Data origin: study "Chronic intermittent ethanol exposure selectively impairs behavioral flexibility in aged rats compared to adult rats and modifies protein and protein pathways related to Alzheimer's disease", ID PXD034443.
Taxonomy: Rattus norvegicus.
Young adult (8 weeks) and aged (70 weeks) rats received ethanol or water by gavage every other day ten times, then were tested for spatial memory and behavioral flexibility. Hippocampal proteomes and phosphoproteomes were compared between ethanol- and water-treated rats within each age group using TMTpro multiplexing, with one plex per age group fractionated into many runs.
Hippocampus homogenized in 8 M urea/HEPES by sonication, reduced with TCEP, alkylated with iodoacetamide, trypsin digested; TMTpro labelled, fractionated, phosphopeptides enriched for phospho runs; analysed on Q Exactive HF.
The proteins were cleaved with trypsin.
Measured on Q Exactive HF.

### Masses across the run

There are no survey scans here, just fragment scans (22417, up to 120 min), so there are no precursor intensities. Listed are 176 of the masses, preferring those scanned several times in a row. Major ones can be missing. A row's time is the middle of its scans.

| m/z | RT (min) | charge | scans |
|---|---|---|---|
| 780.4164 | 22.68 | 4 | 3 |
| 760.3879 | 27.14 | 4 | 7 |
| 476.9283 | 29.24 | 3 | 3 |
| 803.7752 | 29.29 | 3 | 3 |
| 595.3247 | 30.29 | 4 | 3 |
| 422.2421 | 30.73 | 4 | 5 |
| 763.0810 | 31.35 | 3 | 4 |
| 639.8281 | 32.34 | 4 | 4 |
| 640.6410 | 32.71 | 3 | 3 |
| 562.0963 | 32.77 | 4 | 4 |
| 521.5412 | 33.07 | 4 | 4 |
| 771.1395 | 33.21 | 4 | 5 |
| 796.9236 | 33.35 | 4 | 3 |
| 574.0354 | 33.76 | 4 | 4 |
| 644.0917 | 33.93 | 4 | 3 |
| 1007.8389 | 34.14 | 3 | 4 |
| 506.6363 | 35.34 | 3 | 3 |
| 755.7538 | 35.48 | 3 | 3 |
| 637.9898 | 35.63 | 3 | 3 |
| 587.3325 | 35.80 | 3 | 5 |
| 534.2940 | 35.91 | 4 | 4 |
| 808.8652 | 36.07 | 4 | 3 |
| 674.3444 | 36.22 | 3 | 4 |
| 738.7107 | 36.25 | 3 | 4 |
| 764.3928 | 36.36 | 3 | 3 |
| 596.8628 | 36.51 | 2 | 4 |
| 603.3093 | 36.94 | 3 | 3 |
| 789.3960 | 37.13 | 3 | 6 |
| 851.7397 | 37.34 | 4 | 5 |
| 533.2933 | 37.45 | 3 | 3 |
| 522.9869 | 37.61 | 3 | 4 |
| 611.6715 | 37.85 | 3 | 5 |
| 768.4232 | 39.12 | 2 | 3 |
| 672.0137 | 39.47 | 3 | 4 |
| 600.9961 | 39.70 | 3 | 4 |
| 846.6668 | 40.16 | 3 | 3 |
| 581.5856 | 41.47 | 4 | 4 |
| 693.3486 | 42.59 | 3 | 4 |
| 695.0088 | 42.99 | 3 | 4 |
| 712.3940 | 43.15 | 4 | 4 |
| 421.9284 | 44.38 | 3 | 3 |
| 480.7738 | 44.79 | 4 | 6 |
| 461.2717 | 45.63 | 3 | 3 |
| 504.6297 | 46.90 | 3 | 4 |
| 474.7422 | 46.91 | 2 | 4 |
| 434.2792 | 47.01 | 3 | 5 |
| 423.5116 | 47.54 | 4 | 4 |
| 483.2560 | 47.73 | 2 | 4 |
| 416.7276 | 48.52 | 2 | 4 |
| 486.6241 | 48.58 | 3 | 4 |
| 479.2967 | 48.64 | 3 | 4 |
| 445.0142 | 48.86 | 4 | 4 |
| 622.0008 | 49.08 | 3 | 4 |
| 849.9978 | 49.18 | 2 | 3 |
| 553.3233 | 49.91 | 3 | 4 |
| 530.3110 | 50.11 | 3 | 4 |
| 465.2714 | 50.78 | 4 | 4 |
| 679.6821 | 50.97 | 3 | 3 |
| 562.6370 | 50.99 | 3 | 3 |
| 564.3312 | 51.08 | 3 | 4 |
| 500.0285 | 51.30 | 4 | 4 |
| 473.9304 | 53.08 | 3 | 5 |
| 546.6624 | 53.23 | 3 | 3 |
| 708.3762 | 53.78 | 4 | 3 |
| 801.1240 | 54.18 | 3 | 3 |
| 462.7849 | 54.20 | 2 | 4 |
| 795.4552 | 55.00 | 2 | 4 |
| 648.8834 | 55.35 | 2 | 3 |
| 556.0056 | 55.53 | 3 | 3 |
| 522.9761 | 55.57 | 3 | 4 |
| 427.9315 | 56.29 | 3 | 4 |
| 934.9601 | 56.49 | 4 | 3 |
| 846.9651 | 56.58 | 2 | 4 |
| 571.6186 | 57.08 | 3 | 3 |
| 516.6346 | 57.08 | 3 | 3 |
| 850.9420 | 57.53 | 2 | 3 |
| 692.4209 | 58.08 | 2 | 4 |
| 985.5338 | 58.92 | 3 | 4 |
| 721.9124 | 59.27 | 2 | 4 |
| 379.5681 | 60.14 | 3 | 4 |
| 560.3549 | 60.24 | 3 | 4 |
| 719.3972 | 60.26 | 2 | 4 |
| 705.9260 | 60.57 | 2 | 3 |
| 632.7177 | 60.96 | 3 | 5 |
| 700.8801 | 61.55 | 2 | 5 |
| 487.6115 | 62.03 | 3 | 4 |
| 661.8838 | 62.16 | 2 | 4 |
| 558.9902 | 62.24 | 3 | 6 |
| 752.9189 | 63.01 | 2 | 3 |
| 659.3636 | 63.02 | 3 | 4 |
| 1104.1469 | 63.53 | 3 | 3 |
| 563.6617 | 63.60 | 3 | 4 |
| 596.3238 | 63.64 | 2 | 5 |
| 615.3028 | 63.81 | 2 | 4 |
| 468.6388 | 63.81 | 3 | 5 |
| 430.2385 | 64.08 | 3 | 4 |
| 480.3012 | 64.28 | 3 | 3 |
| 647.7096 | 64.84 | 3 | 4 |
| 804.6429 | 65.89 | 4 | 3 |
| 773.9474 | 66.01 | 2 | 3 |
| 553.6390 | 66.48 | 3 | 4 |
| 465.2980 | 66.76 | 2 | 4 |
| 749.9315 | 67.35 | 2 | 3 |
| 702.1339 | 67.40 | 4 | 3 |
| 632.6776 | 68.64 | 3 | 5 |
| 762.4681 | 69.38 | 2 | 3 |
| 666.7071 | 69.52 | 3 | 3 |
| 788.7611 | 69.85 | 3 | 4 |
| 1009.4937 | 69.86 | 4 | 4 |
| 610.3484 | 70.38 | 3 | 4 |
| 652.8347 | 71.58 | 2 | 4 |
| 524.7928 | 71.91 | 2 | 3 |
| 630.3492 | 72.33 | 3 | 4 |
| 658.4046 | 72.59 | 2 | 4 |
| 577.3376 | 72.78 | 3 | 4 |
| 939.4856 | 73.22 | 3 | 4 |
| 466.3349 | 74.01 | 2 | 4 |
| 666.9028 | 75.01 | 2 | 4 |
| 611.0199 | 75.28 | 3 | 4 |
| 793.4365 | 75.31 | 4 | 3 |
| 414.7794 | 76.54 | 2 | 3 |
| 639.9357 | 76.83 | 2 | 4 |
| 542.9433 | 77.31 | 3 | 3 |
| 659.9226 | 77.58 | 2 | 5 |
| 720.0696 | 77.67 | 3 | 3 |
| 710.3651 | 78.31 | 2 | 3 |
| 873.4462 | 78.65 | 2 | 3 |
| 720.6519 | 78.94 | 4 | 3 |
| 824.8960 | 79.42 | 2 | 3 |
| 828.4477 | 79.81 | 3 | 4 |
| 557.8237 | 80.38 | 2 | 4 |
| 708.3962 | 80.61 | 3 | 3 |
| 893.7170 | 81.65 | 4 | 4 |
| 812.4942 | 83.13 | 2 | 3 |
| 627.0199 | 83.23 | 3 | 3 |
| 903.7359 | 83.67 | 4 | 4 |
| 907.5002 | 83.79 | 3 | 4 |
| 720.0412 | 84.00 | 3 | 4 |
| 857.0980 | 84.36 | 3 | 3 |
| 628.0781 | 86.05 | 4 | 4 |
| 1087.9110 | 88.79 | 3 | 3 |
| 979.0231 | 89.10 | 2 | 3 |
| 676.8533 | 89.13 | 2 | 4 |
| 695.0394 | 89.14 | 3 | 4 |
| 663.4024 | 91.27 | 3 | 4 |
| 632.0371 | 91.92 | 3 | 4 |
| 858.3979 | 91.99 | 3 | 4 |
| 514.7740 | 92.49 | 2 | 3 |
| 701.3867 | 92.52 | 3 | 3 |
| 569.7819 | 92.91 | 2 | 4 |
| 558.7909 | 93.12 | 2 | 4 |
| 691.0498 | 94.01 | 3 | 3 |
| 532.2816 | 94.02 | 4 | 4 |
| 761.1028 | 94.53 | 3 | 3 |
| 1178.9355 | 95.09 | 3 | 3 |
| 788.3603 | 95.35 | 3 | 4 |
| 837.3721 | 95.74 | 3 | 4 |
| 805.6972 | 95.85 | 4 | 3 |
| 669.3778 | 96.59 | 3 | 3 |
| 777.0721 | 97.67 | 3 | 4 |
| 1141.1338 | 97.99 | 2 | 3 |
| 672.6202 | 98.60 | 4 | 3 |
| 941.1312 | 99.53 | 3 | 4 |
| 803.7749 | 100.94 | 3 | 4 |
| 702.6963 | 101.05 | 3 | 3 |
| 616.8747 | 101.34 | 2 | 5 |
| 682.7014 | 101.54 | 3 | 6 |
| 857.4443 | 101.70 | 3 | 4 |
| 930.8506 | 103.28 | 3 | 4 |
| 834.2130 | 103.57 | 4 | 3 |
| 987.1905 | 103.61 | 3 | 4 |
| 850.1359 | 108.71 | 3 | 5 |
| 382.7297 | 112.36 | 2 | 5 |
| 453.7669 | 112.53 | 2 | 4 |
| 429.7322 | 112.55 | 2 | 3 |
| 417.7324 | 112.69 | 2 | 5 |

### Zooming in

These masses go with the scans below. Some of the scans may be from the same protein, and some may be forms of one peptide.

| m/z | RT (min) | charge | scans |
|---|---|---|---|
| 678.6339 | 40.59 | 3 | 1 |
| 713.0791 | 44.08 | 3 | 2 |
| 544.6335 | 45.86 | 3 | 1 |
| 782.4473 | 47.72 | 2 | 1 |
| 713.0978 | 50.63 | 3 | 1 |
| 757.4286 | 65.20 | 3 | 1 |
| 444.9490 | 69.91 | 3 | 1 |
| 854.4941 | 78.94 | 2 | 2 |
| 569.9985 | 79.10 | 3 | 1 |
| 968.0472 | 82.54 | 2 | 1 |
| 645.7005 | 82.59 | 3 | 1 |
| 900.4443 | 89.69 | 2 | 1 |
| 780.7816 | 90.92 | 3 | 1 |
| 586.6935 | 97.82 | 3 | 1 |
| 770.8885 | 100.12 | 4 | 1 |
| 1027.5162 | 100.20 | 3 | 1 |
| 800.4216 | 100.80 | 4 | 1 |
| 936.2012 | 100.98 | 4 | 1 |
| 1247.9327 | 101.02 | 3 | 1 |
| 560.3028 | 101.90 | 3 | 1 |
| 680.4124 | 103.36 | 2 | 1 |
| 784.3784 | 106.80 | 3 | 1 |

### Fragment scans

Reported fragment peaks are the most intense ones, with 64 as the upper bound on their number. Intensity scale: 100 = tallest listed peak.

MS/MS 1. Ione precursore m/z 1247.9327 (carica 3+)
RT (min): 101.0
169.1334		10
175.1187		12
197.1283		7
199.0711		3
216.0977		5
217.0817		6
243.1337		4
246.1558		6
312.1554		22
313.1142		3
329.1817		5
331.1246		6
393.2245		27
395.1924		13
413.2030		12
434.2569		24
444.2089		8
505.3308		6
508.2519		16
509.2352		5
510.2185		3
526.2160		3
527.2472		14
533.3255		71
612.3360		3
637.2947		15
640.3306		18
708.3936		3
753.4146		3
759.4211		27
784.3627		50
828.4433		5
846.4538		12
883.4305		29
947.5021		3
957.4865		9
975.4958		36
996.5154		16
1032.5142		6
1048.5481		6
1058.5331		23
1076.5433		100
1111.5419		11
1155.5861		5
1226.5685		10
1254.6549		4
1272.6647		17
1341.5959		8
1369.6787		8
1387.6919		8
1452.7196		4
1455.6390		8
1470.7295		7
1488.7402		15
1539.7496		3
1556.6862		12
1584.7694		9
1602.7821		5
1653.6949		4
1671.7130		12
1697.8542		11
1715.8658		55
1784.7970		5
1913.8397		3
Interpreted peaks: 175.1187 y1+ +R, 246.1558 y2+ +A, 393.2245 y3+ +F, 508.2519 y4+ +D, 637.2947 y5+ +E, 784.3627 y6+ +F, 883.4305 y7+ +V, 996.5154 y8+ +I, 1111.5419 y9+ +D, 1226.5685 y10+ +D, 1341.5959 y11+ +D, 1455.6390 y12+ +N, 1556.6862 y13+ +T, 1671.7130 y14+ +D, 1784.7970 y15+ +L, 1913.8397 y16+ +E, 434.2569 b1+ +[TMTpro]-E, 533.3255 b2+ +V, 759.4211 b4+ +PE, 846.4538 b5+ +S, 975.4958 b6+ +E, 1076.5433 b7+ +T, 1272.6647 b9+ +PV, 1387.6919 b10+ +D, 1488.7402 b11+ +T, 1602.7821 b12+ +N, 1715.8658 b13+ +L, 1653.6949 y14-H2O+, 828.4433 b5-H2O+, 957.4865 b6-H2O+, 1058.5331 b7-H2O+, 1155.5861 b8-H2O+, 1254.6549 b9-H2O+, 1369.6787 b10-H2O+, 1470.7295 b11-H2O+, 1584.7694 b12-H2O+, 1697.8542 b13-H2O+, 505.3308 a2+, 947.5021 a6+, 1048.5481 a7+, 169.1334 int(VP-CO), 197.1283 int(VP), 199.0711 int(ES-H2O), 216.0977 int(TN), 217.0817 int(ES), 243.1337 int(IE), 312.1554 int(PVD), 313.1142 int(DTN-H2O), 329.1817 int(TNL), 331.1246 int(DTN), 413.2030 int(VPES), 444.2089 int(DTNL), 527.2472 int(PVDTN), 640.3306 int(PVDTNL)
Call: [TMTpro]-EVPESETPVDTNLIELDTNDDDIVFEDFAR
Est. probability: 0.99

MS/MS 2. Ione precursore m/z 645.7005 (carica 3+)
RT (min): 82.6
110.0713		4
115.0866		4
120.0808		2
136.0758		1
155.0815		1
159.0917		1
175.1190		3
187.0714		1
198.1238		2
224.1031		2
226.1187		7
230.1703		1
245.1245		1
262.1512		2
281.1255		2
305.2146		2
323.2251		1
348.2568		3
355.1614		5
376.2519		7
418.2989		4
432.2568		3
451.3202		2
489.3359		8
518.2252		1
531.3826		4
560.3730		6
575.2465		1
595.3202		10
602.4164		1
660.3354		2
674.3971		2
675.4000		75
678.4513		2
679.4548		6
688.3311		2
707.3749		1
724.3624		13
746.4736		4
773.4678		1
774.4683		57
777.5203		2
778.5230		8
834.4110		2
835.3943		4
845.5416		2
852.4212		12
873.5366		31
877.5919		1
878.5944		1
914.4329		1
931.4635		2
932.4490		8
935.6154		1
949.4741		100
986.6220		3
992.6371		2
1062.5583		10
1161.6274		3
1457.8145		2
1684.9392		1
Interpreted peaks: 175.1190 y1+ +R, 262.1512 y2+ +S, 432.2568 y4+ +GI, 595.3202 y5+ +Y, 724.3624 y6+ +E, 852.4212 y7+ +Q, 949.4741 y8+ +P, 1062.5583 y9+ +I, 1161.6274 y10+ +V, 376.2519 b1+ +[TMTpro]-A, 489.3359 b2+ +L, 560.3730 b3+ +A, 675.4000 b4+ +D, 774.4683 b5+ +V, 873.5366 b6+ +V, 986.6220 b7+ +I, 245.1245 y2-NH3+, 834.4110 y7-H2O+, 835.3943 y7-NH3+, 931.4635 y8-H2O+, 932.4490 y8-NH3+, 348.2568 a1+, 746.4736 a5+, 845.5416 a6+, 187.0714 int(AD), 198.1238 int(PQ-CO), 226.1187 int(PQ), 355.1614 int(PQE), 518.2252 int(PQEY), 575.2465 int(PQEYG), 688.3311 int(PQEYGI), 136.0758 imm(Y), 305.2146 intact tag
Call: [TMTpro]-ALADVVIPQEYGISR
Est. probability: 0.99

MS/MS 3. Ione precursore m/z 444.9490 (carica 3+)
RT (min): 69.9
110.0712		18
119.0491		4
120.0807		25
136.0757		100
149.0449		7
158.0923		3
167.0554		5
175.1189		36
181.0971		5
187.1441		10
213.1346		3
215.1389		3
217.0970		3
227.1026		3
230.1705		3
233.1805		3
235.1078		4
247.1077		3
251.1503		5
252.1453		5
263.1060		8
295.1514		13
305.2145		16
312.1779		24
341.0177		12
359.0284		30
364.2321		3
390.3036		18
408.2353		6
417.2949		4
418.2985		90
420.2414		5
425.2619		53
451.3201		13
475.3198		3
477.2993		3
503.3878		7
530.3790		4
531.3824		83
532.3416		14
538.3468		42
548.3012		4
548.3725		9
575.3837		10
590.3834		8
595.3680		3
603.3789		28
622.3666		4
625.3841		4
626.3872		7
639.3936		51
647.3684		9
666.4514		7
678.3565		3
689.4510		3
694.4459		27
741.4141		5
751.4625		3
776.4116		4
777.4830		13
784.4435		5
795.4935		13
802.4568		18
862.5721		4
Interpreted peaks: 175.1189 y1+ +R, 312.1779 y2+ +H, 425.2619 y3+ +I, 213.1346 y3++, 538.3468 y4+ +I, 639.3936 y5+ +T, 802.4568 y6+ +Y, 418.2985 b1+ +[TMTpro]-L, 531.3824 b2+ +L, 694.4459 b3+ +Y, 795.4935 b4+ +T, 158.0923 y1-NH3+, 295.1514 y2-NH3+, 408.2353 y3-NH3+, 622.3666 y5-NH3+, 784.4435 y6-H2O+, 777.4830 b4-H2O+, 390.3036 a1+, 503.3878 a2+, 666.4514 a3+, 187.1441 int(TI-CO), 215.1389 int(TI), 251.1503 int(IH), 364.2321 int(IIH), 110.0712 imm(H), 136.0757 imm(Y), 305.2145 intact tag
Call: [TMTpro]-LLYTIIHR
Est. probability: 0.99

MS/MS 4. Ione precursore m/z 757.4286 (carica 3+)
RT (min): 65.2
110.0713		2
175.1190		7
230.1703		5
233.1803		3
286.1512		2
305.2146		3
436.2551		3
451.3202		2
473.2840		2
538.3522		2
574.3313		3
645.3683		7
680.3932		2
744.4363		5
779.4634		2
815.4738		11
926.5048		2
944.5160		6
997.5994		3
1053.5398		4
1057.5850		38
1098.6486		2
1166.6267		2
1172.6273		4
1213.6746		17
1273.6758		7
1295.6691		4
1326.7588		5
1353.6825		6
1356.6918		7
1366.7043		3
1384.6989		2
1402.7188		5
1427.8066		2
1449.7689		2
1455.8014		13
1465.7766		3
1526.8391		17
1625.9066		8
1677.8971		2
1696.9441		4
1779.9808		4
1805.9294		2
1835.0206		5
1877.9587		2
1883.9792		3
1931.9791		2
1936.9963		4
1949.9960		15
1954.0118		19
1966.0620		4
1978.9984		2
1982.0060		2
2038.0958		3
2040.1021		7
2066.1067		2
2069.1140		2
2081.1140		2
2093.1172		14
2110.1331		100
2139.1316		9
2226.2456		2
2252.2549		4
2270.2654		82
Interpreted peaks: 175.1190 y1+ +R, 473.2840 y4+ +AVQ, 574.3313 y5+ +T, 645.3683 y6+ +A, 744.4363 y7+ +V, 815.4738 y8+ +A, 944.5160 y9+ +E, 1172.6273 y11+ +DL, 1273.6758 y12+ +T, 1402.7188 y13+ +E, 1835.0206 y14+ +K[TMTpro], 436.2551 b1+ +[TMTpro]-M, 997.5994 b3+ +K[TMTpro]E, 1098.6486 b4+ +T, 1213.6746 b5+ +D, 1326.7588 b6+ +L, 1455.8014 b7+ +E, 1526.8391 b8+ +A, 1625.9066 b9+ +V, 1696.9441 b10+ +A, 286.1512 y2-NH3+, 926.5048 y9-H2O+, 1384.6989 y13-H2O+, 1779.9808 b11-H2O+, 1427.8066 a7+, 2270.2654 prec+, 305.2146 intact tag
Call: [TMTpro]-MK[TMTpro]ETDLEAVATAVQR
Est. probability: 0.99

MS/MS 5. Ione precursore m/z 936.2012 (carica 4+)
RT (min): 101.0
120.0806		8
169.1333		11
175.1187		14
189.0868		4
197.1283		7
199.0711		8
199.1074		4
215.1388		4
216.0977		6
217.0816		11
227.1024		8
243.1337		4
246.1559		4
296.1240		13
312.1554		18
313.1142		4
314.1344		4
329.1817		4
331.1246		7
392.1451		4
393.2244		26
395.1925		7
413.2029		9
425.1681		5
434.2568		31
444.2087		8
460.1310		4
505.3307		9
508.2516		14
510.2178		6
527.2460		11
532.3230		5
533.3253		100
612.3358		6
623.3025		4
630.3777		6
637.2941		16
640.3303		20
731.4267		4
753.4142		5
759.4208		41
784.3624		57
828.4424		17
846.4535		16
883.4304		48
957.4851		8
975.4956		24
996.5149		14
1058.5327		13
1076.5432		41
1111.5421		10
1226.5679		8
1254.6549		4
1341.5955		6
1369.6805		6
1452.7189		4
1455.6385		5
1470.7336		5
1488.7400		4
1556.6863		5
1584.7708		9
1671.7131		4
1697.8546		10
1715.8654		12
The same neutral mass as scan 1, in a different charge state and at about the same time. The peaks in common include scan 1's y7+, y8+, y9+, y10+, y11+, y12+, y13+ and y14+.
Interpreted peaks: 175.1187 y1+ +R, 246.1559 y2+ +A, 393.2244 y3+ +F, 508.2516 y4+ +D, 637.2941 y5+ +E, 784.3624 y6+ +F, 883.4304 y7+ +V, 996.5149 y8+ +I, 1111.5421 y9+ +D, 1226.5679 y10+ +D, 1341.5955 y11+ +D, 1455.6385 y12+ +N, 1556.6863 y13+ +T, 1671.7131 y14+ +D, 434.2568 b1+ +[TMTpro]-E, 533.3253 b2+ +V, 630.3777 b3+ +P, 759.4208 b4+ +E, 846.4535 b5+ +S, 975.4956 b6+ +E, 1076.5432 b7+ +T, 1488.7400 b11+, 1715.8654 b13+ +NL, 828.4424 b5-H2O+, 957.4851 b6-H2O+, 1058.5327 b7-H2O+, 1254.6549 b9-H2O+, 1369.6805 b10-H2O+, 1470.7336 b11-H2O+, 1584.7708 b12-H2O+, 1697.8546 b13-H2O+, 505.3307 a2+, 731.4267 a4+, 169.1333 int(VP-CO), 189.0868 int(ES-CO), 197.1283 int(VP), 199.0711 int(ES-H2O), 199.1074 int(TP), 215.1388 int(IE-CO), 216.0977 int(TN), 217.0816 int(ES), 227.1024 int(PE), 243.1337 int(IE), 296.1240 int(PES-H2O), 312.1554 int(PVD), 313.1142 int(DTN-H2O), 314.1344 int(PES), 329.1817 int(TNL), 331.1246 int(DTN), 392.1451 int(FED), 413.2029 int(VPES), 444.2087 int(DTNL), 460.1310 int(NDDD), 527.2460 int(PVDTN), 640.3303 int(PVDTNL), 120.0806 imm(F)
Call: [TMTpro]-EVPESETPVDTNLIELDTNDDDIVFEDFAR
Est. probability: 0.99

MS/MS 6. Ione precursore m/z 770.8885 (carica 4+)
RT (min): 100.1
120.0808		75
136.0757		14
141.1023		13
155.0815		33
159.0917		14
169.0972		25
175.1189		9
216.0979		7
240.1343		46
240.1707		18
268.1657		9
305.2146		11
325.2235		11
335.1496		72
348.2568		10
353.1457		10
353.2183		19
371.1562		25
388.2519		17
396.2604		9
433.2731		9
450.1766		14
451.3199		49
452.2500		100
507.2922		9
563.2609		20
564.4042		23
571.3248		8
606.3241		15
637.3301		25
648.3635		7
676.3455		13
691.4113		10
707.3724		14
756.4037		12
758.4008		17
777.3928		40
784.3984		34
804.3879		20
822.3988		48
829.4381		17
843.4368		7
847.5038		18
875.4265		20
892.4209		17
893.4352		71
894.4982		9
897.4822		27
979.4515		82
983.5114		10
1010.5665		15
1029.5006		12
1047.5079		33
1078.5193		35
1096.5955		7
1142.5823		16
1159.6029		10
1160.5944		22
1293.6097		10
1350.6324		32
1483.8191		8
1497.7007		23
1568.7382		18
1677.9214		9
Interpreted peaks: 175.1189 y1+ +R, 335.1496 y2+ +C[Carbamidomethyl], 450.1766 y3+ +D, 563.2609 y4+ +L, 676.3455 y5+ +L, 777.3928 y6+ +T, 892.4209 y7+ +D, 979.4515 y8+ +S, 1078.5193 y9+ +V, 1293.6097 y11+ +SQ, 1350.6324 y12+ +G, 1497.7007 y13+ +F, 1568.7382 y14+ +A, 452.2500 b1+ +[TMTpro]-M[Oxidation], 606.3241 b3+ +PG, 707.3724 b4+ +T, 822.3988 b5+ +D, 893.4352 b6+ +A, 1047.5079 b8+ +PG, 1160.5944 b9+ +I, 758.4008 b5-CH4SO+, 804.3879 b5-H2O+, 829.4381 b6-CH4SO+, 875.4265 b6-H2O+, 983.5114 b8-CH4SO+, 1029.5006 b8-H2O+, 1096.5955 b9-CH4SO+, 1142.5823 b9-H2O+, 141.1023 int(AP-CO), 155.0815 int(PG), 169.0972 int(AP), 216.0979 int(SQ), 240.1343 int(PAA), 268.1657 int(PGI), 353.2183 int(IPAA), 371.1562 int(PGTD), 507.2922 int(PGIPAA), 571.3248 int(PAALAF), 120.0808 imm(F), 305.2146 intact tag
Call: [TMTpro]-M[Oxidation]PGTDAPGIPAALAFGSQVSDTLLDC[Carbamidomethyl]R
Est. probability: 0.99

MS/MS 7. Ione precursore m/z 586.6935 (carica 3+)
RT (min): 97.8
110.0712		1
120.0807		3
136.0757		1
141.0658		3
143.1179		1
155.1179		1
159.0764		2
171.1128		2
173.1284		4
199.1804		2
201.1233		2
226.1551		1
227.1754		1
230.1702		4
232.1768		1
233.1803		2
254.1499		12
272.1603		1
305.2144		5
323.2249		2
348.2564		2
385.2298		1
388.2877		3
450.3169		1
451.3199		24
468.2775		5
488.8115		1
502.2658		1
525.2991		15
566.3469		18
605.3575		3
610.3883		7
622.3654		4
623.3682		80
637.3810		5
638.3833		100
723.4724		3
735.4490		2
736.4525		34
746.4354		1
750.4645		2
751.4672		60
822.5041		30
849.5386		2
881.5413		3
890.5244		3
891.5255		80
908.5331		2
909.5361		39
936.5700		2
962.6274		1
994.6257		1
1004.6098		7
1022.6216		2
Interpreted peaks: 451.3199 y1+ +K[TMTpro], 566.3469 y2+ +D, 623.3682 y3+ +G, 736.4525 y4+ +L, 849.5386 y5+ +I, 936.5700 y6+ +S, 468.2775 b1+ +[TMTpro]-Y, 525.2991 b2+ +G, 638.3833 b3+ +L, 751.4672 b4+ +L, 822.5041 b5+ +A, 909.5361 b6+ +S, 1022.6216 b7+ +I, 605.3575 y3-H2O+, 891.5255 b6-H2O+, 1004.6098 b7-H2O+, 610.3883 a3+, 723.4724 a4+, 881.5413 a6+, 994.6257 a7+, 141.0658 int(AS-H2O), 143.1179 int(GL-CO), 159.0764 int(AS), 171.1128 int(GL), 173.1284 int(SI-CO), 199.1804 int(LL-CO), 201.1233 int(SI), 227.1754 int(LL), 254.1499 int(LAS-H2O), 272.1603 int(LAS), 136.0757 imm(Y), 305.2144 intact tag
Call: [TMTpro]-YGLLASILGDK[TMTpro]
Est. probability: 0.99

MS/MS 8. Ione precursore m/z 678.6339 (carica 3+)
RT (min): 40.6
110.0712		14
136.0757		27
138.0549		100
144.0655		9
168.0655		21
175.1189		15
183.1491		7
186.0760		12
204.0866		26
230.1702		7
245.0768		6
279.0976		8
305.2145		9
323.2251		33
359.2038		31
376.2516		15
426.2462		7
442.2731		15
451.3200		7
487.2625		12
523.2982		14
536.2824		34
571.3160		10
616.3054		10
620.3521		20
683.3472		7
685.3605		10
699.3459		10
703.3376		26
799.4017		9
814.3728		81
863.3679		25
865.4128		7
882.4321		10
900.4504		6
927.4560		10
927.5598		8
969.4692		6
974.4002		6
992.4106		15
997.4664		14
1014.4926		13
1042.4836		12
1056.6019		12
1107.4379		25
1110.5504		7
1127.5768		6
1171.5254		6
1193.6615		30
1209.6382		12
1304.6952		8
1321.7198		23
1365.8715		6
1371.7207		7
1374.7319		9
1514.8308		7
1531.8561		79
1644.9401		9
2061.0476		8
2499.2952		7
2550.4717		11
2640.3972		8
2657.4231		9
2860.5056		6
Interpreted peaks: 175.1189 y1+ +R, 359.2038 y3+ +PS, 487.2625 y4+ +Q, 616.3054 y5+ +E, 703.3376 y6+ +S, 863.3679 y7+ +C[Carbamidomethyl], 992.4106 y8+ +E, 1107.4379 y9+ +D, 376.2516 b1+ +[TMTpro]-A, 536.2824 b2+ +C[Carbamidomethyl], 699.3459 b3+ +Y, 814.3728 b4+ +D, 927.4560 b5+ +I, 1042.4836 b6+ +D, 1171.5254 b7+ +E, 974.4002 y8-H2O+, 1014.4926 a6+, 136.0757 imm(Y), 305.2145 intact tag
Call: [TMTpro]-AC[Carbamidomethyl]YDIDEC[Carbamidomethyl]SEQPSR
Est. probability: 0.99

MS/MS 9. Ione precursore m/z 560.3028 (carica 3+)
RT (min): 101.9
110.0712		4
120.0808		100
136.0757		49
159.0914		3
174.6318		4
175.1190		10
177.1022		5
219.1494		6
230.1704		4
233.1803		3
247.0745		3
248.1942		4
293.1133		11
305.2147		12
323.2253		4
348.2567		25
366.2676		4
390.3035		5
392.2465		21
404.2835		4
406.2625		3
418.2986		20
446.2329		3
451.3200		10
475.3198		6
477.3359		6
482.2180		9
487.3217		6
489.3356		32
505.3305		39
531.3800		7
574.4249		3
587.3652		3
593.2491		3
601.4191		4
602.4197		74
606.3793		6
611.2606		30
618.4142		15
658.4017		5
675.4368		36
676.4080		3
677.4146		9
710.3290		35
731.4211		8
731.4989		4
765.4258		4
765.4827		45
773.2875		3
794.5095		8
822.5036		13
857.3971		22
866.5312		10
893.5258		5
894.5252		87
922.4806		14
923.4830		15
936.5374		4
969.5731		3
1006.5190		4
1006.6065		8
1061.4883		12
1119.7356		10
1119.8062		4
Interpreted peaks: 175.1190 y1+ +R, 482.2180 y3+ +C[Carbamidomethyl]F, 611.2606 y4+ +E, 710.3290 y5+ +V, 857.3971 y6+ +F, 1061.4883 y8+ +GF, 392.2465 b1+ +[TMTpro]-S, 505.3305 b2+ +I, 618.4142 b3+ +I, 675.4368 b4+ +G, 822.5036 b5+ +F, 969.5731 b6+ +F, 593.2491 y4-H2O+, 487.3217 b2-H2O+, 477.3359 a2+, 794.5095 a5+, 120.0808 imm(F), 305.2147 intact tag
Call: [TMTpro]-SIIGFFVEC[Carbamidomethyl]FR
Est. probability: 0.99

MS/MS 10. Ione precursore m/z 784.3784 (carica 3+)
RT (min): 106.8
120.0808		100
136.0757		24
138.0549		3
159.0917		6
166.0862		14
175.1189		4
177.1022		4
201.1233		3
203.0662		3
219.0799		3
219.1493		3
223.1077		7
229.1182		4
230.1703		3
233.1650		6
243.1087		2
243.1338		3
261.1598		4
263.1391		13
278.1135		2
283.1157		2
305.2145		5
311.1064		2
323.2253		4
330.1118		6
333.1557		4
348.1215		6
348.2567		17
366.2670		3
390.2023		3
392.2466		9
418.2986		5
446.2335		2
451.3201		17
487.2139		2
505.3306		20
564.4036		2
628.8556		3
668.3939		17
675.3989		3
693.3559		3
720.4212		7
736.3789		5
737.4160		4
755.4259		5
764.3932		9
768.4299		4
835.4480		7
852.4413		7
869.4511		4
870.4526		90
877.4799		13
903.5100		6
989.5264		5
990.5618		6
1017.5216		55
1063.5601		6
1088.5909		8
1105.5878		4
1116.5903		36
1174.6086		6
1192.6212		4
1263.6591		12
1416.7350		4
Interpreted peaks: 166.0862 y1+ +F, 223.1077 y2+ +G, 392.2466 b1+ +[TMTpro]-S, 505.3306 b2+ +I, 668.3939 b3+ +Y, 755.4259 b4+ +S, 870.4526 b5+ +D, 1017.5216 b6+ +F, 1116.5903 b7+ +V, 1263.6591 b8+ +F, 333.1557 y3-H2O+, 737.4160 b4-H2O+, 852.4413 b5-H2O+, 989.5264 a6+, 1088.5909 a7+, 203.0662 int(SD), 219.0799 int(AM[Oxidation]), 233.1650 int(FL-CO), 243.1087 int(NQ), 243.1338 int(LE), 261.1598 int(FL), 278.1135 int(YN), 311.1064 int(M[Oxidation]Y), 330.1118 int(EAM[Oxidation]-H2O), 348.1215 int(EAM[Oxidation]), 390.2023 int(FLE), 120.0808 imm(F), 136.0757 imm(Y), 305.2145 intact tag
Call: [TMTpro]-SIYSDFVFLEAM[Oxidation]YNQGF
Est. probability: 0.99

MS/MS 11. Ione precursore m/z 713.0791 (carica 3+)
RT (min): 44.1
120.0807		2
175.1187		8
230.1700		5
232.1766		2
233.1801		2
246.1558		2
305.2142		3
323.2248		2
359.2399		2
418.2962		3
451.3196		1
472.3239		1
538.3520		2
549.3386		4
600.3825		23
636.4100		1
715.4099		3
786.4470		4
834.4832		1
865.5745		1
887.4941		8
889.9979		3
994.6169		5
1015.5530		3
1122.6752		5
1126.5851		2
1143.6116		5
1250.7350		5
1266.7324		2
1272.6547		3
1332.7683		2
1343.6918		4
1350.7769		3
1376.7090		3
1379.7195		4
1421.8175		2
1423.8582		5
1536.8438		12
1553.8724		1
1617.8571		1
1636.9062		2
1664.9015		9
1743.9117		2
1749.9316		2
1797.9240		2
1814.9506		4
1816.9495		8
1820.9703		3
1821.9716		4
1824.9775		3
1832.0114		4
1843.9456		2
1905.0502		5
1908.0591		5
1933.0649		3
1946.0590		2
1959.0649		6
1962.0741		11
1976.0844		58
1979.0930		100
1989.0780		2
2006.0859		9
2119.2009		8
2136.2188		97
Interpreted peaks: 175.1187 y1+ +R, 246.1558 y2+ +A, 359.2399 y3+ +L, 472.3239 y4+ +L, 600.3825 y5+ +Q, 715.4099 y6+ +D, 786.4470 y7+ +A, 887.4941 y8+ +T, 1015.5530 y9+ +Q, 1143.6116 y10+ +Q, 1272.6547 y11+ +E, 1343.6918 y12+ +A, 865.5745 b3+ +[TMTpro]-GK[TMTpro]A, 994.6169 b4+ +E, 1122.6752 b5+ +Q, 1250.7350 b6+ +Q, 889.9979 b11++, 1126.5851 y10-NH3+, 305.2142 intact tag
Call: [TMTpro]-GK[TMTpro]AEQQTADQLLAR
Est. probability: 0.99

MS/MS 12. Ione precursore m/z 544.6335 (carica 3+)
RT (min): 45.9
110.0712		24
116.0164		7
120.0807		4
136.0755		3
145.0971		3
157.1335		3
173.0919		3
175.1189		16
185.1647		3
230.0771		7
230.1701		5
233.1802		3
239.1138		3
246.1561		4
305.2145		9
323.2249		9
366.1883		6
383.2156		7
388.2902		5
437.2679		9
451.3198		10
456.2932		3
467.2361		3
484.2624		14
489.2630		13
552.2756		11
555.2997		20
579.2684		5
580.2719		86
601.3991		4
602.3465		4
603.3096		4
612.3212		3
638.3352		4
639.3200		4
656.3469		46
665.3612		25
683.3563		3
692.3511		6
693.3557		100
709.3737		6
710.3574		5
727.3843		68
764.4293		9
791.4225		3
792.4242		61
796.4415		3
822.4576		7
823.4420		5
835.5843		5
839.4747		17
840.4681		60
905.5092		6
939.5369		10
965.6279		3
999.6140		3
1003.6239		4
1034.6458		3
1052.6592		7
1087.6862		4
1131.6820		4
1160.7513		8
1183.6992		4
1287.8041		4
Interpreted peaks: 175.1189 y1+ +R, 246.1561 y2+ +A, 383.2156 y3+ +H, 484.2624 y4+ +T, 555.2997 y5+ +A, 656.3469 y6+ +T, 727.3843 y7+ +A, 840.4681 y8+ +L, 939.5369 y9+ +V, 580.2719 b2+ +[TMTpro]-DC[Carbamidomethyl], 693.3557 b3+ +L, 792.4242 b4+ +V, 905.5092 b5+ +L, 366.1883 y3-NH3+, 467.2361 y4-NH3+, 638.3352 y6-H2O+, 639.3200 y6-NH3+, 709.3737 y7-H2O+, 710.3574 y7-NH3+, 822.4576 y8-H2O+, 823.4420 y8-NH3+, 552.2756 a2+, 665.3612 a3+, 764.4293 a4+, 145.0971 int(AT-CO), 173.0919 int(AT), 239.1138 int(TH), 110.0712 imm(H), 305.2145 intact tag
Call: [TMTpro]-DC[Carbamidomethyl]LVLATATHAR
Est. probability: 0.99

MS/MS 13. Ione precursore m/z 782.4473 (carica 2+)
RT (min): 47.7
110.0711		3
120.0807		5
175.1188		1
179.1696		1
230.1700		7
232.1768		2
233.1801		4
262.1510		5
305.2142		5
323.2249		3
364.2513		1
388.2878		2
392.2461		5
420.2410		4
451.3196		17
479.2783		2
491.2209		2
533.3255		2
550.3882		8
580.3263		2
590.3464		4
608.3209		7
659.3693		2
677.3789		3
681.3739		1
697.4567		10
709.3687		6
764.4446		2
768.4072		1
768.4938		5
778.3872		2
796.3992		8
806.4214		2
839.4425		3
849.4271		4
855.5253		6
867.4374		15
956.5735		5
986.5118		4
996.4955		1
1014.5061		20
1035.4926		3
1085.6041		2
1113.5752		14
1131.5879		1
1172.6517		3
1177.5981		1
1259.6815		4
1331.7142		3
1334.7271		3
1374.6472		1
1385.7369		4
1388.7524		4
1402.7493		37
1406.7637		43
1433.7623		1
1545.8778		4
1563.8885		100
Interpreted peaks: 451.3196 y1+ +K[TMTpro], 550.3882 y2+ +V, 697.4567 y3+ +F, 768.4938 y4+ +A, 855.5253 y5+ +S, 956.5735 y6+ +T, 1172.6517 y8+ +SE, 392.2461 b1+ +[TMTpro]-S, 479.2783 b2+ +S, 608.3209 b3+ +E, 709.3687 b4+ +T, 796.3992 b5+ +S, 867.4374 b6+ +A, 1014.5061 b7+ +F, 1113.5752 b8+ +V, 778.3872 b5-H2O+, 849.4271 b6-H2O+, 996.4955 b7-H2O+, 364.2513 a1+, 580.3263 a3+, 681.3739 a4+, 768.4072 a5+, 839.4425 a6+, 986.5118 a7+, 1563.8885 prec+, 120.0807 imm(F), 305.2142 intact tag
Call: [TMTpro]-SSETSAFVK[TMTpro]
Est. probability: 0.99

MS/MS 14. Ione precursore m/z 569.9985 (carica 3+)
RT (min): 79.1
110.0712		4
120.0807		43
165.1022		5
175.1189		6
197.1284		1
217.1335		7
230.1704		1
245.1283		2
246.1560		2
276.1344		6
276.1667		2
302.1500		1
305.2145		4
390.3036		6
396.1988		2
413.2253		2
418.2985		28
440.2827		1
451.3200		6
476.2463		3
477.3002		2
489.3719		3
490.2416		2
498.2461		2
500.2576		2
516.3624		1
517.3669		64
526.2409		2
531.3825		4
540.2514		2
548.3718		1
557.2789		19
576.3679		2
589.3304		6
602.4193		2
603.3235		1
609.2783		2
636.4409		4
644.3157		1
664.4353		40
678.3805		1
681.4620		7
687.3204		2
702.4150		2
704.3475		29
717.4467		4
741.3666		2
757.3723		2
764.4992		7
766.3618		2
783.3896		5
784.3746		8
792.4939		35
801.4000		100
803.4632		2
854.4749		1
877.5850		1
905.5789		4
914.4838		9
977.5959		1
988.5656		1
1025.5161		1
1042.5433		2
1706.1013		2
Interpreted peaks: 175.1189 y1+ +R, 246.1560 y2+ +A, 476.2463 y4+ +TE, 589.3304 y5+ +I, 702.4150 y6+ +I, 803.4632 y7+ +T, 418.2985 b1+ +[TMTpro]-L, 531.3825 b2+ +I, 602.4193 b3+ +A, 717.4467 b4+ +D, 988.5656 b7-H2O+, 390.3036 a1+, 305.2145 intact tag
Call: [TMTpro]-LIADTSTIITEAR
Est. probability: 0.90

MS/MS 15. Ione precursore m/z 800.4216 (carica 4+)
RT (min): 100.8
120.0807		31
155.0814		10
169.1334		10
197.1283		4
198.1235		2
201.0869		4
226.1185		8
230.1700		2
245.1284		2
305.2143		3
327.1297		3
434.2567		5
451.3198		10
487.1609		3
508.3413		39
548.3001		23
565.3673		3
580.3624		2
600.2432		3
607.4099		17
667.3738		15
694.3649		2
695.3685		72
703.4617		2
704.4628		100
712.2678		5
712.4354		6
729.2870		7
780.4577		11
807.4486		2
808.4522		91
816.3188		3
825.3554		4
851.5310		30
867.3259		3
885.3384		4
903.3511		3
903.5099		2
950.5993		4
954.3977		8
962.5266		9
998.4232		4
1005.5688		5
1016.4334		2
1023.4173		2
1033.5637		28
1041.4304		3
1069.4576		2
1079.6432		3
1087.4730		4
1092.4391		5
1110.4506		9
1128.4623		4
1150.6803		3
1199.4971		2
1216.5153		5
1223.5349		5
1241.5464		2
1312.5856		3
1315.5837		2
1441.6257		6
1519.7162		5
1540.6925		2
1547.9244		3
Interpreted peaks: 451.3198 y1+ +K[TMTpro], 508.3413 y2+ +G, 607.4099 y3+ +V, 704.4628 y4+ +P, 851.5310 y5+ +F, 950.5993 y6+ +V, 1079.6432 y7+ +E, 1150.6803 y8+ +A, 434.2567 b1+ +[TMTpro]-E, 548.3001 b2+ +N, 695.3685 b3+ +F, 808.4522 b4+ +L, 962.5266 b6+ +PG, 1033.5637 b7+ +A, 1519.7162 b11+, 667.3738 a3+, 780.4577 a4+, 1005.5688 a7+, 155.0814 int(PG), 169.1334 int(PV-CO), 197.1283 int(PV), 201.0869 int(AE), 226.1185 int(PGA), 245.1284 int(FP), 327.1297 int(PDN), 487.1609 int(PDNC[Carbamidomethyl]), 600.2432 int(PDNC[Carbamidomethyl]L), 729.2870 int(PDNC[Carbamidomethyl]LE), 120.0807 imm(F), 305.2143 intact tag
Call: [TMTpro]-ENFLPGAPDNC[Carbamidomethyl]LESSLAEVFPVGK[TMTpro]
Est. probability: 0.99

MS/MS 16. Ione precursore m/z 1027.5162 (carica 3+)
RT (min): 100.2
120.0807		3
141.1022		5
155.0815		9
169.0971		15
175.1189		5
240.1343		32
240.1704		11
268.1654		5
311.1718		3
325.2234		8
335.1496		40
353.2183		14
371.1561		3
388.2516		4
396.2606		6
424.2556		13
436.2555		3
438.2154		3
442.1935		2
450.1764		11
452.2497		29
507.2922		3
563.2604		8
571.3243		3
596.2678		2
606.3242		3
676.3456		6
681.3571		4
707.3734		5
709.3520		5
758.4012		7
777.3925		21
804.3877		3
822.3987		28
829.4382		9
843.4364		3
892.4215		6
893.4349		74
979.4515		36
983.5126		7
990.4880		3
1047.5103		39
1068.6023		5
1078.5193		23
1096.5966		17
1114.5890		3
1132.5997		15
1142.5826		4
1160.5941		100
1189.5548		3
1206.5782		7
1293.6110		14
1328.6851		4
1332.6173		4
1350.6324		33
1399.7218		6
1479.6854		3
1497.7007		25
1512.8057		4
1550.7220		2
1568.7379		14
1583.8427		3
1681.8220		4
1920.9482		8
The same neutral mass as scan 6, at another charge and at about the same time. The peaks in common include that scan's y6+, y7+, y8+, y9+, y11+, y12+, y13+ and y14+.
Interpreted peaks: 175.1189 y1+ +R, 335.1496 y2+ +C[Carbamidomethyl], 450.1764 y3+ +D, 563.2604 y4+ +L, 676.3456 y5+ +L, 777.3925 y6+ +T, 892.4215 y7+ +D, 979.4515 y8+ +S, 1078.5193 y9+ +V, 1206.5782 y10+ +Q, 1293.6110 y11+ +S, 1350.6324 y12+ +G, 1497.7007 y13+ +F, 1568.7379 y14+ +A, 1681.8220 y15+ +L, 1920.9482 y18+ +PAA, 452.2497 b1+ +[TMTpro]-M[Oxidation], 606.3242 b3+ +PG, 707.3734 b4+ +T, 822.3987 b5+ +D, 893.4349 b6+ +A, 990.4880 b7+ +P, 1047.5103 b8+ +G, 1160.5941 b9+ +I, 1328.6851 b11+ +PA, 1399.7218 b12+ +A, 1512.8057 b13+ +L, 1583.8427 b14+ +A, 1189.5548 y10-NH3+, 1332.6173 y12-H2O+, 1479.6854 y13-H2O+, 1550.7220 y14-H2O+, 758.4012 b5-CH4SO+, 804.3877 b5-H2O+, 829.4382 b6-CH4SO+, 983.5126 b8-CH4SO+, 1096.5966 b9-CH4SO+, 1142.5826 b9-H2O+, 424.2556 a1+, 1132.5997 a9+, 141.1022 int(AP-CO), 155.0815 int(PG), 169.0971 int(AP), 240.1343 int(PAA), 268.1654 int(PGI), 353.2183 int(IPAA), 371.1561 int(PGTD), 436.2555 int(PGIPA), 442.1935 int(PGTDA), 507.2922 int(PGIPAA), 571.3243 int(PAALAF), 120.0807 imm(F)
Call: [TMTpro]-M[Oxidation]PGTDAPGIPAALAFGSQVSDTLLDC[Carbamidomethyl]R
Est. probability: 0.98

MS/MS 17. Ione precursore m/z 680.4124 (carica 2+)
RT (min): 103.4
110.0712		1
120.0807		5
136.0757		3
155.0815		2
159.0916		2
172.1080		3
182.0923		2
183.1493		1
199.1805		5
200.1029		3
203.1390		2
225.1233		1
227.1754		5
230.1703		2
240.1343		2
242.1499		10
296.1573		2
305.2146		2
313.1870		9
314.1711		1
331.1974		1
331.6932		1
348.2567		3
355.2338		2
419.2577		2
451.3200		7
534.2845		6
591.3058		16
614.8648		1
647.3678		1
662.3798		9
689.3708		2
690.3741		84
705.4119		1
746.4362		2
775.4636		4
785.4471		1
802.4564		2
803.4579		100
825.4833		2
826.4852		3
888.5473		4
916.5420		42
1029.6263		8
Interpreted peaks: 203.1390 y2+ +AL, 331.1974 y3+ +Q, 419.2577 b1+ +[TMTpro]-N, 534.2845 b2+ +D, 591.3058 b3+ +G, 690.3741 b4+ +V, 803.4579 b5+ +L, 916.5420 b6+ +L, 1029.6263 b7+ +L, 313.1870 y3-H2O+, 314.1711 y3-NH3+, 785.4471 b5-H2O+, 662.3798 a4+, 775.4636 a5+, 888.5473 a6+, 172.1080 int(QA-CO), 199.1805 int(LL-CO), 200.1029 int(QA), 227.1754 int(LL), 242.1499 int(LQ), 355.2338 int(LLQ), 305.2146 intact tag
Call: [TMTpro]-NDGVLLLQAL
Est. probability: 0.99

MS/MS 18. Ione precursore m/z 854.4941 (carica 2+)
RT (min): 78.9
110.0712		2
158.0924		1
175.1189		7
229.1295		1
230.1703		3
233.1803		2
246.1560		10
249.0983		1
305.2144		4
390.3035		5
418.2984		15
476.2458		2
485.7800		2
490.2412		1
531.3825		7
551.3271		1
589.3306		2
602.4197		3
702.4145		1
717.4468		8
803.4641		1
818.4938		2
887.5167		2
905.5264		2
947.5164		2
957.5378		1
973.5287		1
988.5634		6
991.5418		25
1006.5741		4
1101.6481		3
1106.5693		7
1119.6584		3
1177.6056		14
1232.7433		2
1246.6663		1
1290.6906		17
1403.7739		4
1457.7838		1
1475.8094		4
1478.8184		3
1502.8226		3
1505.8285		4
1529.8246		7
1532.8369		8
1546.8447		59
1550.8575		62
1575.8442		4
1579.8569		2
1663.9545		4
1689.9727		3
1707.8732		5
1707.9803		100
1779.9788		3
Same neutral mass as scan 14, in a different charge state and at about the same time. The peaks in common include scan 14's b3+, b4+, y1+, y2+, y4+, y5+, y6+ and y7+.
Interpreted peaks: 175.1189 y1+ +R, 246.1560 y2+ +A, 476.2458 y4+ +TE, 589.3306 y5+ +I, 702.4145 y6+ +I, 803.4641 y7+ +T, 991.5418 y9+ +TS, 1106.5693 y10+ +D, 1177.6056 y11+ +A, 1290.6906 y12+ +I, 418.2984 b1+ +[TMTpro]-L, 531.3825 b2+ +I, 602.4197 b3+ +A, 717.4468 b4+ +D, 818.4938 b5+ +T, 905.5264 b6+ +S, 1006.5741 b7+ +T, 1119.6584 b8+ +I, 1232.7433 b9+ +I, 158.0924 y1-NH3+, 229.1295 y2-NH3+, 973.5287 y9-H2O+, 887.5167 b6-H2O+, 988.5634 b7-H2O+, 1101.6481 b8-H2O+, 390.3035 a1+, 1707.9803 prec+, 305.2144 intact tag
Call: [TMTpro]-LIADTSTIITEAR
Est. probability: 0.99

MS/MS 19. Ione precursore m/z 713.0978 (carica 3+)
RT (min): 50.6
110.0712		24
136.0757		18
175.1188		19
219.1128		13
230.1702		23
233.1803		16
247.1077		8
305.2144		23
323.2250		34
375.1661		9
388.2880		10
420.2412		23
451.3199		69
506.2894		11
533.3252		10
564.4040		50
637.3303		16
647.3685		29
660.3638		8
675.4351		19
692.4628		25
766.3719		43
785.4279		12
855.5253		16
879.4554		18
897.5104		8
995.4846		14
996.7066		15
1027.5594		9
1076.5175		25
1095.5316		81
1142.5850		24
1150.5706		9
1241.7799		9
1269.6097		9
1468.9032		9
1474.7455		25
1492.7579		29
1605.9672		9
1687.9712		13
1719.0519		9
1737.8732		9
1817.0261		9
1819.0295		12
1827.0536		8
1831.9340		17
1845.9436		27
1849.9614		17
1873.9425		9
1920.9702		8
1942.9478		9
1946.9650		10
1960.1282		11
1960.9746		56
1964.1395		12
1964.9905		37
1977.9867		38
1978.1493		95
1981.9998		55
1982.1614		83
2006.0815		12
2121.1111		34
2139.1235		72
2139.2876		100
Interpreted peaks: 451.3199 y1+ +K[TMTpro], 996.7066 y3+ +IK[TMTpro], 420.2412 b1+ +[TMTpro]-D, 533.3252 b2+ +I, 897.5104 b5+ +HNL, 110.0712 imm(H), 305.2144 intact tag
Call: [TMTpro]-DIHNLEDIK[TMTpro]K[TMTpro]
Est. probability: 0.90

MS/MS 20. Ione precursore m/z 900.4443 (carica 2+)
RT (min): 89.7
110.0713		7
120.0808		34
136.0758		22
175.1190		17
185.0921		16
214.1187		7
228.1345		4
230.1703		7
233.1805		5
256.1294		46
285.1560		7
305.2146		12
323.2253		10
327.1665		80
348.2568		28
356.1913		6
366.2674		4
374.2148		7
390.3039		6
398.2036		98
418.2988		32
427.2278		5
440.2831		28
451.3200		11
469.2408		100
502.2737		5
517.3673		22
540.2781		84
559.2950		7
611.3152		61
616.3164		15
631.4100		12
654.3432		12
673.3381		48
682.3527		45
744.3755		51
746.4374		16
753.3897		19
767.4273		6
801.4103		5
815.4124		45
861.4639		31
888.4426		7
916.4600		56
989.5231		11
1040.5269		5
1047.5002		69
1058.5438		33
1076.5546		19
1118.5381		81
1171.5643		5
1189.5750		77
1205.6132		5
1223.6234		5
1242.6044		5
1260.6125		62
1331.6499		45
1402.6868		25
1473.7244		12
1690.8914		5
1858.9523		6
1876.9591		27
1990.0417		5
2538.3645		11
Interpreted peaks: 175.1190 y1+ +R, 374.2148 y4+ +GAA, 502.2737 y6+ +GA, 559.2950 y7+ +G, 616.3164 y8+ +G, 673.3381 y9+ +G, 744.3755 y10+ +A, 815.4124 y11+ +A, 916.4600 y12+ +T, 1047.5002 y13+ +M, 1118.5381 y14+ +A, 1189.5750 y15+ +A, 1260.6125 y16+ +A, 1331.6499 y17+ +A, 1402.6868 y18+ +A, 1473.7244 y19+ +A, 185.0921 b2+ +[Acetyl]-AA, 256.1294 b3+ +A, 327.1665 b4+ +A, 398.2036 b5+ +A, 469.2408 b6+ +A, 540.2781 b7+ +A, 611.3152 b8+ +A, 682.3527 b9+ +A, 753.3897 b10+ +A, 1171.5643 y15-H2O+, 1242.6044 y16-H2O+, 228.1345 a3+, 214.1187 int(AAA), 285.1560 int(AAAA)
Call: [Acetyl]-AAAAAAAAAAMTAAGGGGAGAAR
Est. probability: 0.99

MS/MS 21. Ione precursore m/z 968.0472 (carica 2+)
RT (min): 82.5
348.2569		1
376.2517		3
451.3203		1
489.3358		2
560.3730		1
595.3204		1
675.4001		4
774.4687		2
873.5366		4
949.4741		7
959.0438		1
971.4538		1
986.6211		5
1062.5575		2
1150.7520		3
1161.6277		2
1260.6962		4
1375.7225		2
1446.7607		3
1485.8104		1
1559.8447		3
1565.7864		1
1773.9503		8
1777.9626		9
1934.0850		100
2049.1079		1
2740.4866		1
The same neutral mass as scan 2, in a different charge state and at about the same time. Recurring here: scan 2's b4+, b5+, b6+, b7+, y5+, y8+, y9+ and y10+.
Interpreted peaks: 595.3204 y5+, 949.4741 y8+ +PQE, 1062.5575 y9+ +I, 1161.6277 y10+ +V, 1260.6962 y11+ +V, 1375.7225 y12+ +D, 1446.7607 y13+ +A, 1559.8447 y14+ +L, 376.2517 b1+ +[TMTpro]-A, 489.3358 b2+ +L, 560.3730 b3+ +A, 675.4001 b4+ +D, 774.4687 b5+ +V, 873.5366 b6+ +V, 986.6211 b7+ +I, 348.2569 a1+, 959.0438 prec-H2O++
Call: [TMTpro]-ALADVVIPQEYGISR
Est. probability: 0.99

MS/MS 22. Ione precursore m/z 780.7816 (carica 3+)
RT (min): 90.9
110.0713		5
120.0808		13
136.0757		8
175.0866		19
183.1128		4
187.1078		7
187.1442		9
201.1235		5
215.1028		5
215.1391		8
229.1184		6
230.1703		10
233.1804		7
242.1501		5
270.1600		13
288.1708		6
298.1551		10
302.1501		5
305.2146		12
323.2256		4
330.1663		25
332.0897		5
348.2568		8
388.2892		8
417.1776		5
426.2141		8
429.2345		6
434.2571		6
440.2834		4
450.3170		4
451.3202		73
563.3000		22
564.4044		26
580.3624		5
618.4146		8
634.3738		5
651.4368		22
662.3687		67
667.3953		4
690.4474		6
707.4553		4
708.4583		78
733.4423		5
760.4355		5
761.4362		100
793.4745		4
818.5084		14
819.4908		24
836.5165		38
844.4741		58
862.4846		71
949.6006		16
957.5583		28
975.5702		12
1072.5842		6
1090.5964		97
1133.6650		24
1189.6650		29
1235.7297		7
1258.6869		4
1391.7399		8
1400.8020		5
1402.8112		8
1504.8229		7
Interpreted peaks: 451.3202 y1+ +K[TMTpro], 564.4044 y2+ +L, 651.4368 y3+ +S, 708.4583 y4+ +G, 836.5165 y5+ +Q, 949.6006 y6+ +L, 434.2571 b1+ +[TMTpro]-E, 563.3000 b2+ +E, 662.3687 b3+ +V, 761.4362 b4+ +V, 862.4846 b5+ +T, 975.5702 b6+ +I, 1090.5964 b7+ +D, 1189.6650 b8+ +V, 1391.7399 b9+ +W[Oxidation], 1504.8229 b10+ +L, 690.4474 y4-H2O+, 818.5084 y5-H2O+, 819.4908 y5-NH3+, 1133.6650 y7-H2O+, 844.4741 b5-H2O+, 957.5583 b6-H2O+, 1072.5842 b7-H2O+, 634.3738 a3+, 733.4423 a4+, 183.1128 int(VT-H2O), 187.1078 int(DV-CO), 187.1442 int(TI-CO), 201.1235 int(VT), 215.1028 int(DV), 215.1391 int(TI), 229.1184 int(EV), 242.1501 int(LQ), 302.1501 int(VW[Oxidation]), 330.1663 int(TID), 417.1776 int(DVW[Oxidation]), 429.2345 int(EVVT), 305.2146 intact tag
Call: [TMTpro]-EEVVTIDVW[Oxidation]LQGSLK[TMTpro]
Est. probability: 0.90

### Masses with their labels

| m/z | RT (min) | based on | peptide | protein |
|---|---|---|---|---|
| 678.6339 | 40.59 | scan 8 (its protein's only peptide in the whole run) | [TMTpro]-AC[Carbamidomethyl]YDIDEC[Carbamidomethyl]SEQPSR | Nid1 (rests on one peptide) |
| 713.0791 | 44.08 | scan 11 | [TMTpro]-GK[TMTpro]AEQQTADQLLAR | Lamc1 |
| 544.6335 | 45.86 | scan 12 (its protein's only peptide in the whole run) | [TMTpro]-DC[Carbamidomethyl]LVLATATHAR | Gemin5 (rests on one peptide) |
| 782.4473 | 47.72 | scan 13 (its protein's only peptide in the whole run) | [TMTpro]-SSETSAFVK[TMTpro] | Scpep1 (rests on one peptide) |
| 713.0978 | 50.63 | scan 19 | [TMTpro]-DIHNLEDIK[TMTpro]K[TMTpro] | Lamc1 |
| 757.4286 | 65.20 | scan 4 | [TMTpro]-MK[TMTpro]ETDLEAVATAVQR | Exoc3 |
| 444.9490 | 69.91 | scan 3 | [TMTpro]-LLYTIIHR | Slc24a2 |
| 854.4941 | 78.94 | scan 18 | [TMTpro]-LIADTSTIITEAR | Mtcl3 |
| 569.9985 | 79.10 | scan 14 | [TMTpro]-LIADTSTIITEAR | Mtcl3 |
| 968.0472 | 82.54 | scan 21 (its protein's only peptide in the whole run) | [TMTpro]-ALADVVIPQEYGISR | Ppip5k1 (rests on one peptide) |
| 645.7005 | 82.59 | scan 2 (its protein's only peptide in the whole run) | [TMTpro]-ALADVVIPQEYGISR | Ppip5k1 (rests on one peptide) |
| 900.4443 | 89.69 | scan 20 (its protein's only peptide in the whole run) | [Acetyl]-AAAAAAAAAAMTAAGGGGAGAAR | Adprs (rests on one peptide) |
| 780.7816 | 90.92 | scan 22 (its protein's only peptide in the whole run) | [TMTpro]-EEVVTIDVW[Oxidation]LQGSLK[TMTpro] | Gstp1 (rests on one peptide) |
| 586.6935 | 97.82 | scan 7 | [TMTpro]-YGLLASILGDK[TMTpro] | Ndufa10 |
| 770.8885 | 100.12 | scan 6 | [TMTpro]-M[Oxidation]PGTDAPGIPAALAFGSQVSDTLLDC[Carbamidomethyl]R | Dctn1 |
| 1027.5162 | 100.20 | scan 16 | [TMTpro]-M[Oxidation]PGTDAPGIPAALAFGSQVSDTLLDC[Carbamidomethyl]R | Dctn1 |
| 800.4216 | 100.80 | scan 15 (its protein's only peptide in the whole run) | [TMTpro]-ENFLPGAPDNC[Carbamidomethyl]LESSLAEVFPVGK[TMTpro] | Tigar (rests on one peptide) |
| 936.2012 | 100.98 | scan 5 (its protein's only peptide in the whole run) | [TMTpro]-EVPESETPVDTNLIELDTNDDDIVFEDFAR | Arrb1 (rests on one peptide) |
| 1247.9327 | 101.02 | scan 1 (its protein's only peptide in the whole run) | [TMTpro]-EVPESETPVDTNLIELDTNDDDIVFEDFAR | Arrb1 (rests on one peptide) |
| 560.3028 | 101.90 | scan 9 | [TMTpro]-SIIGFFVEC[Carbamidomethyl]FR | Dpp6 |
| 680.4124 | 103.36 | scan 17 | [TMTpro]-NDGVLLLQAL | Uso1 |
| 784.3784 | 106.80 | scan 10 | [TMTpro]-SIYSDFVFLEAM[Oxidation]YNQGF | Ndufa10 |

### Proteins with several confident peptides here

- Scans 7 and 10: 2 peptides of NADH dehydrogenase [ubiquinone] 1 alpha subcomplex subunit 10, mitochondrial (Ndufa10, Q561S0). These scans cover residues 38-48 and 162-178 of its 355 residues.
- Scans 11 and 19: 2 peptides of Laminin subunit gamma-1 (Lamc1, F1MAA7). These scans cover residues 1326-1339 and 1583-1592 of its 1607 residues.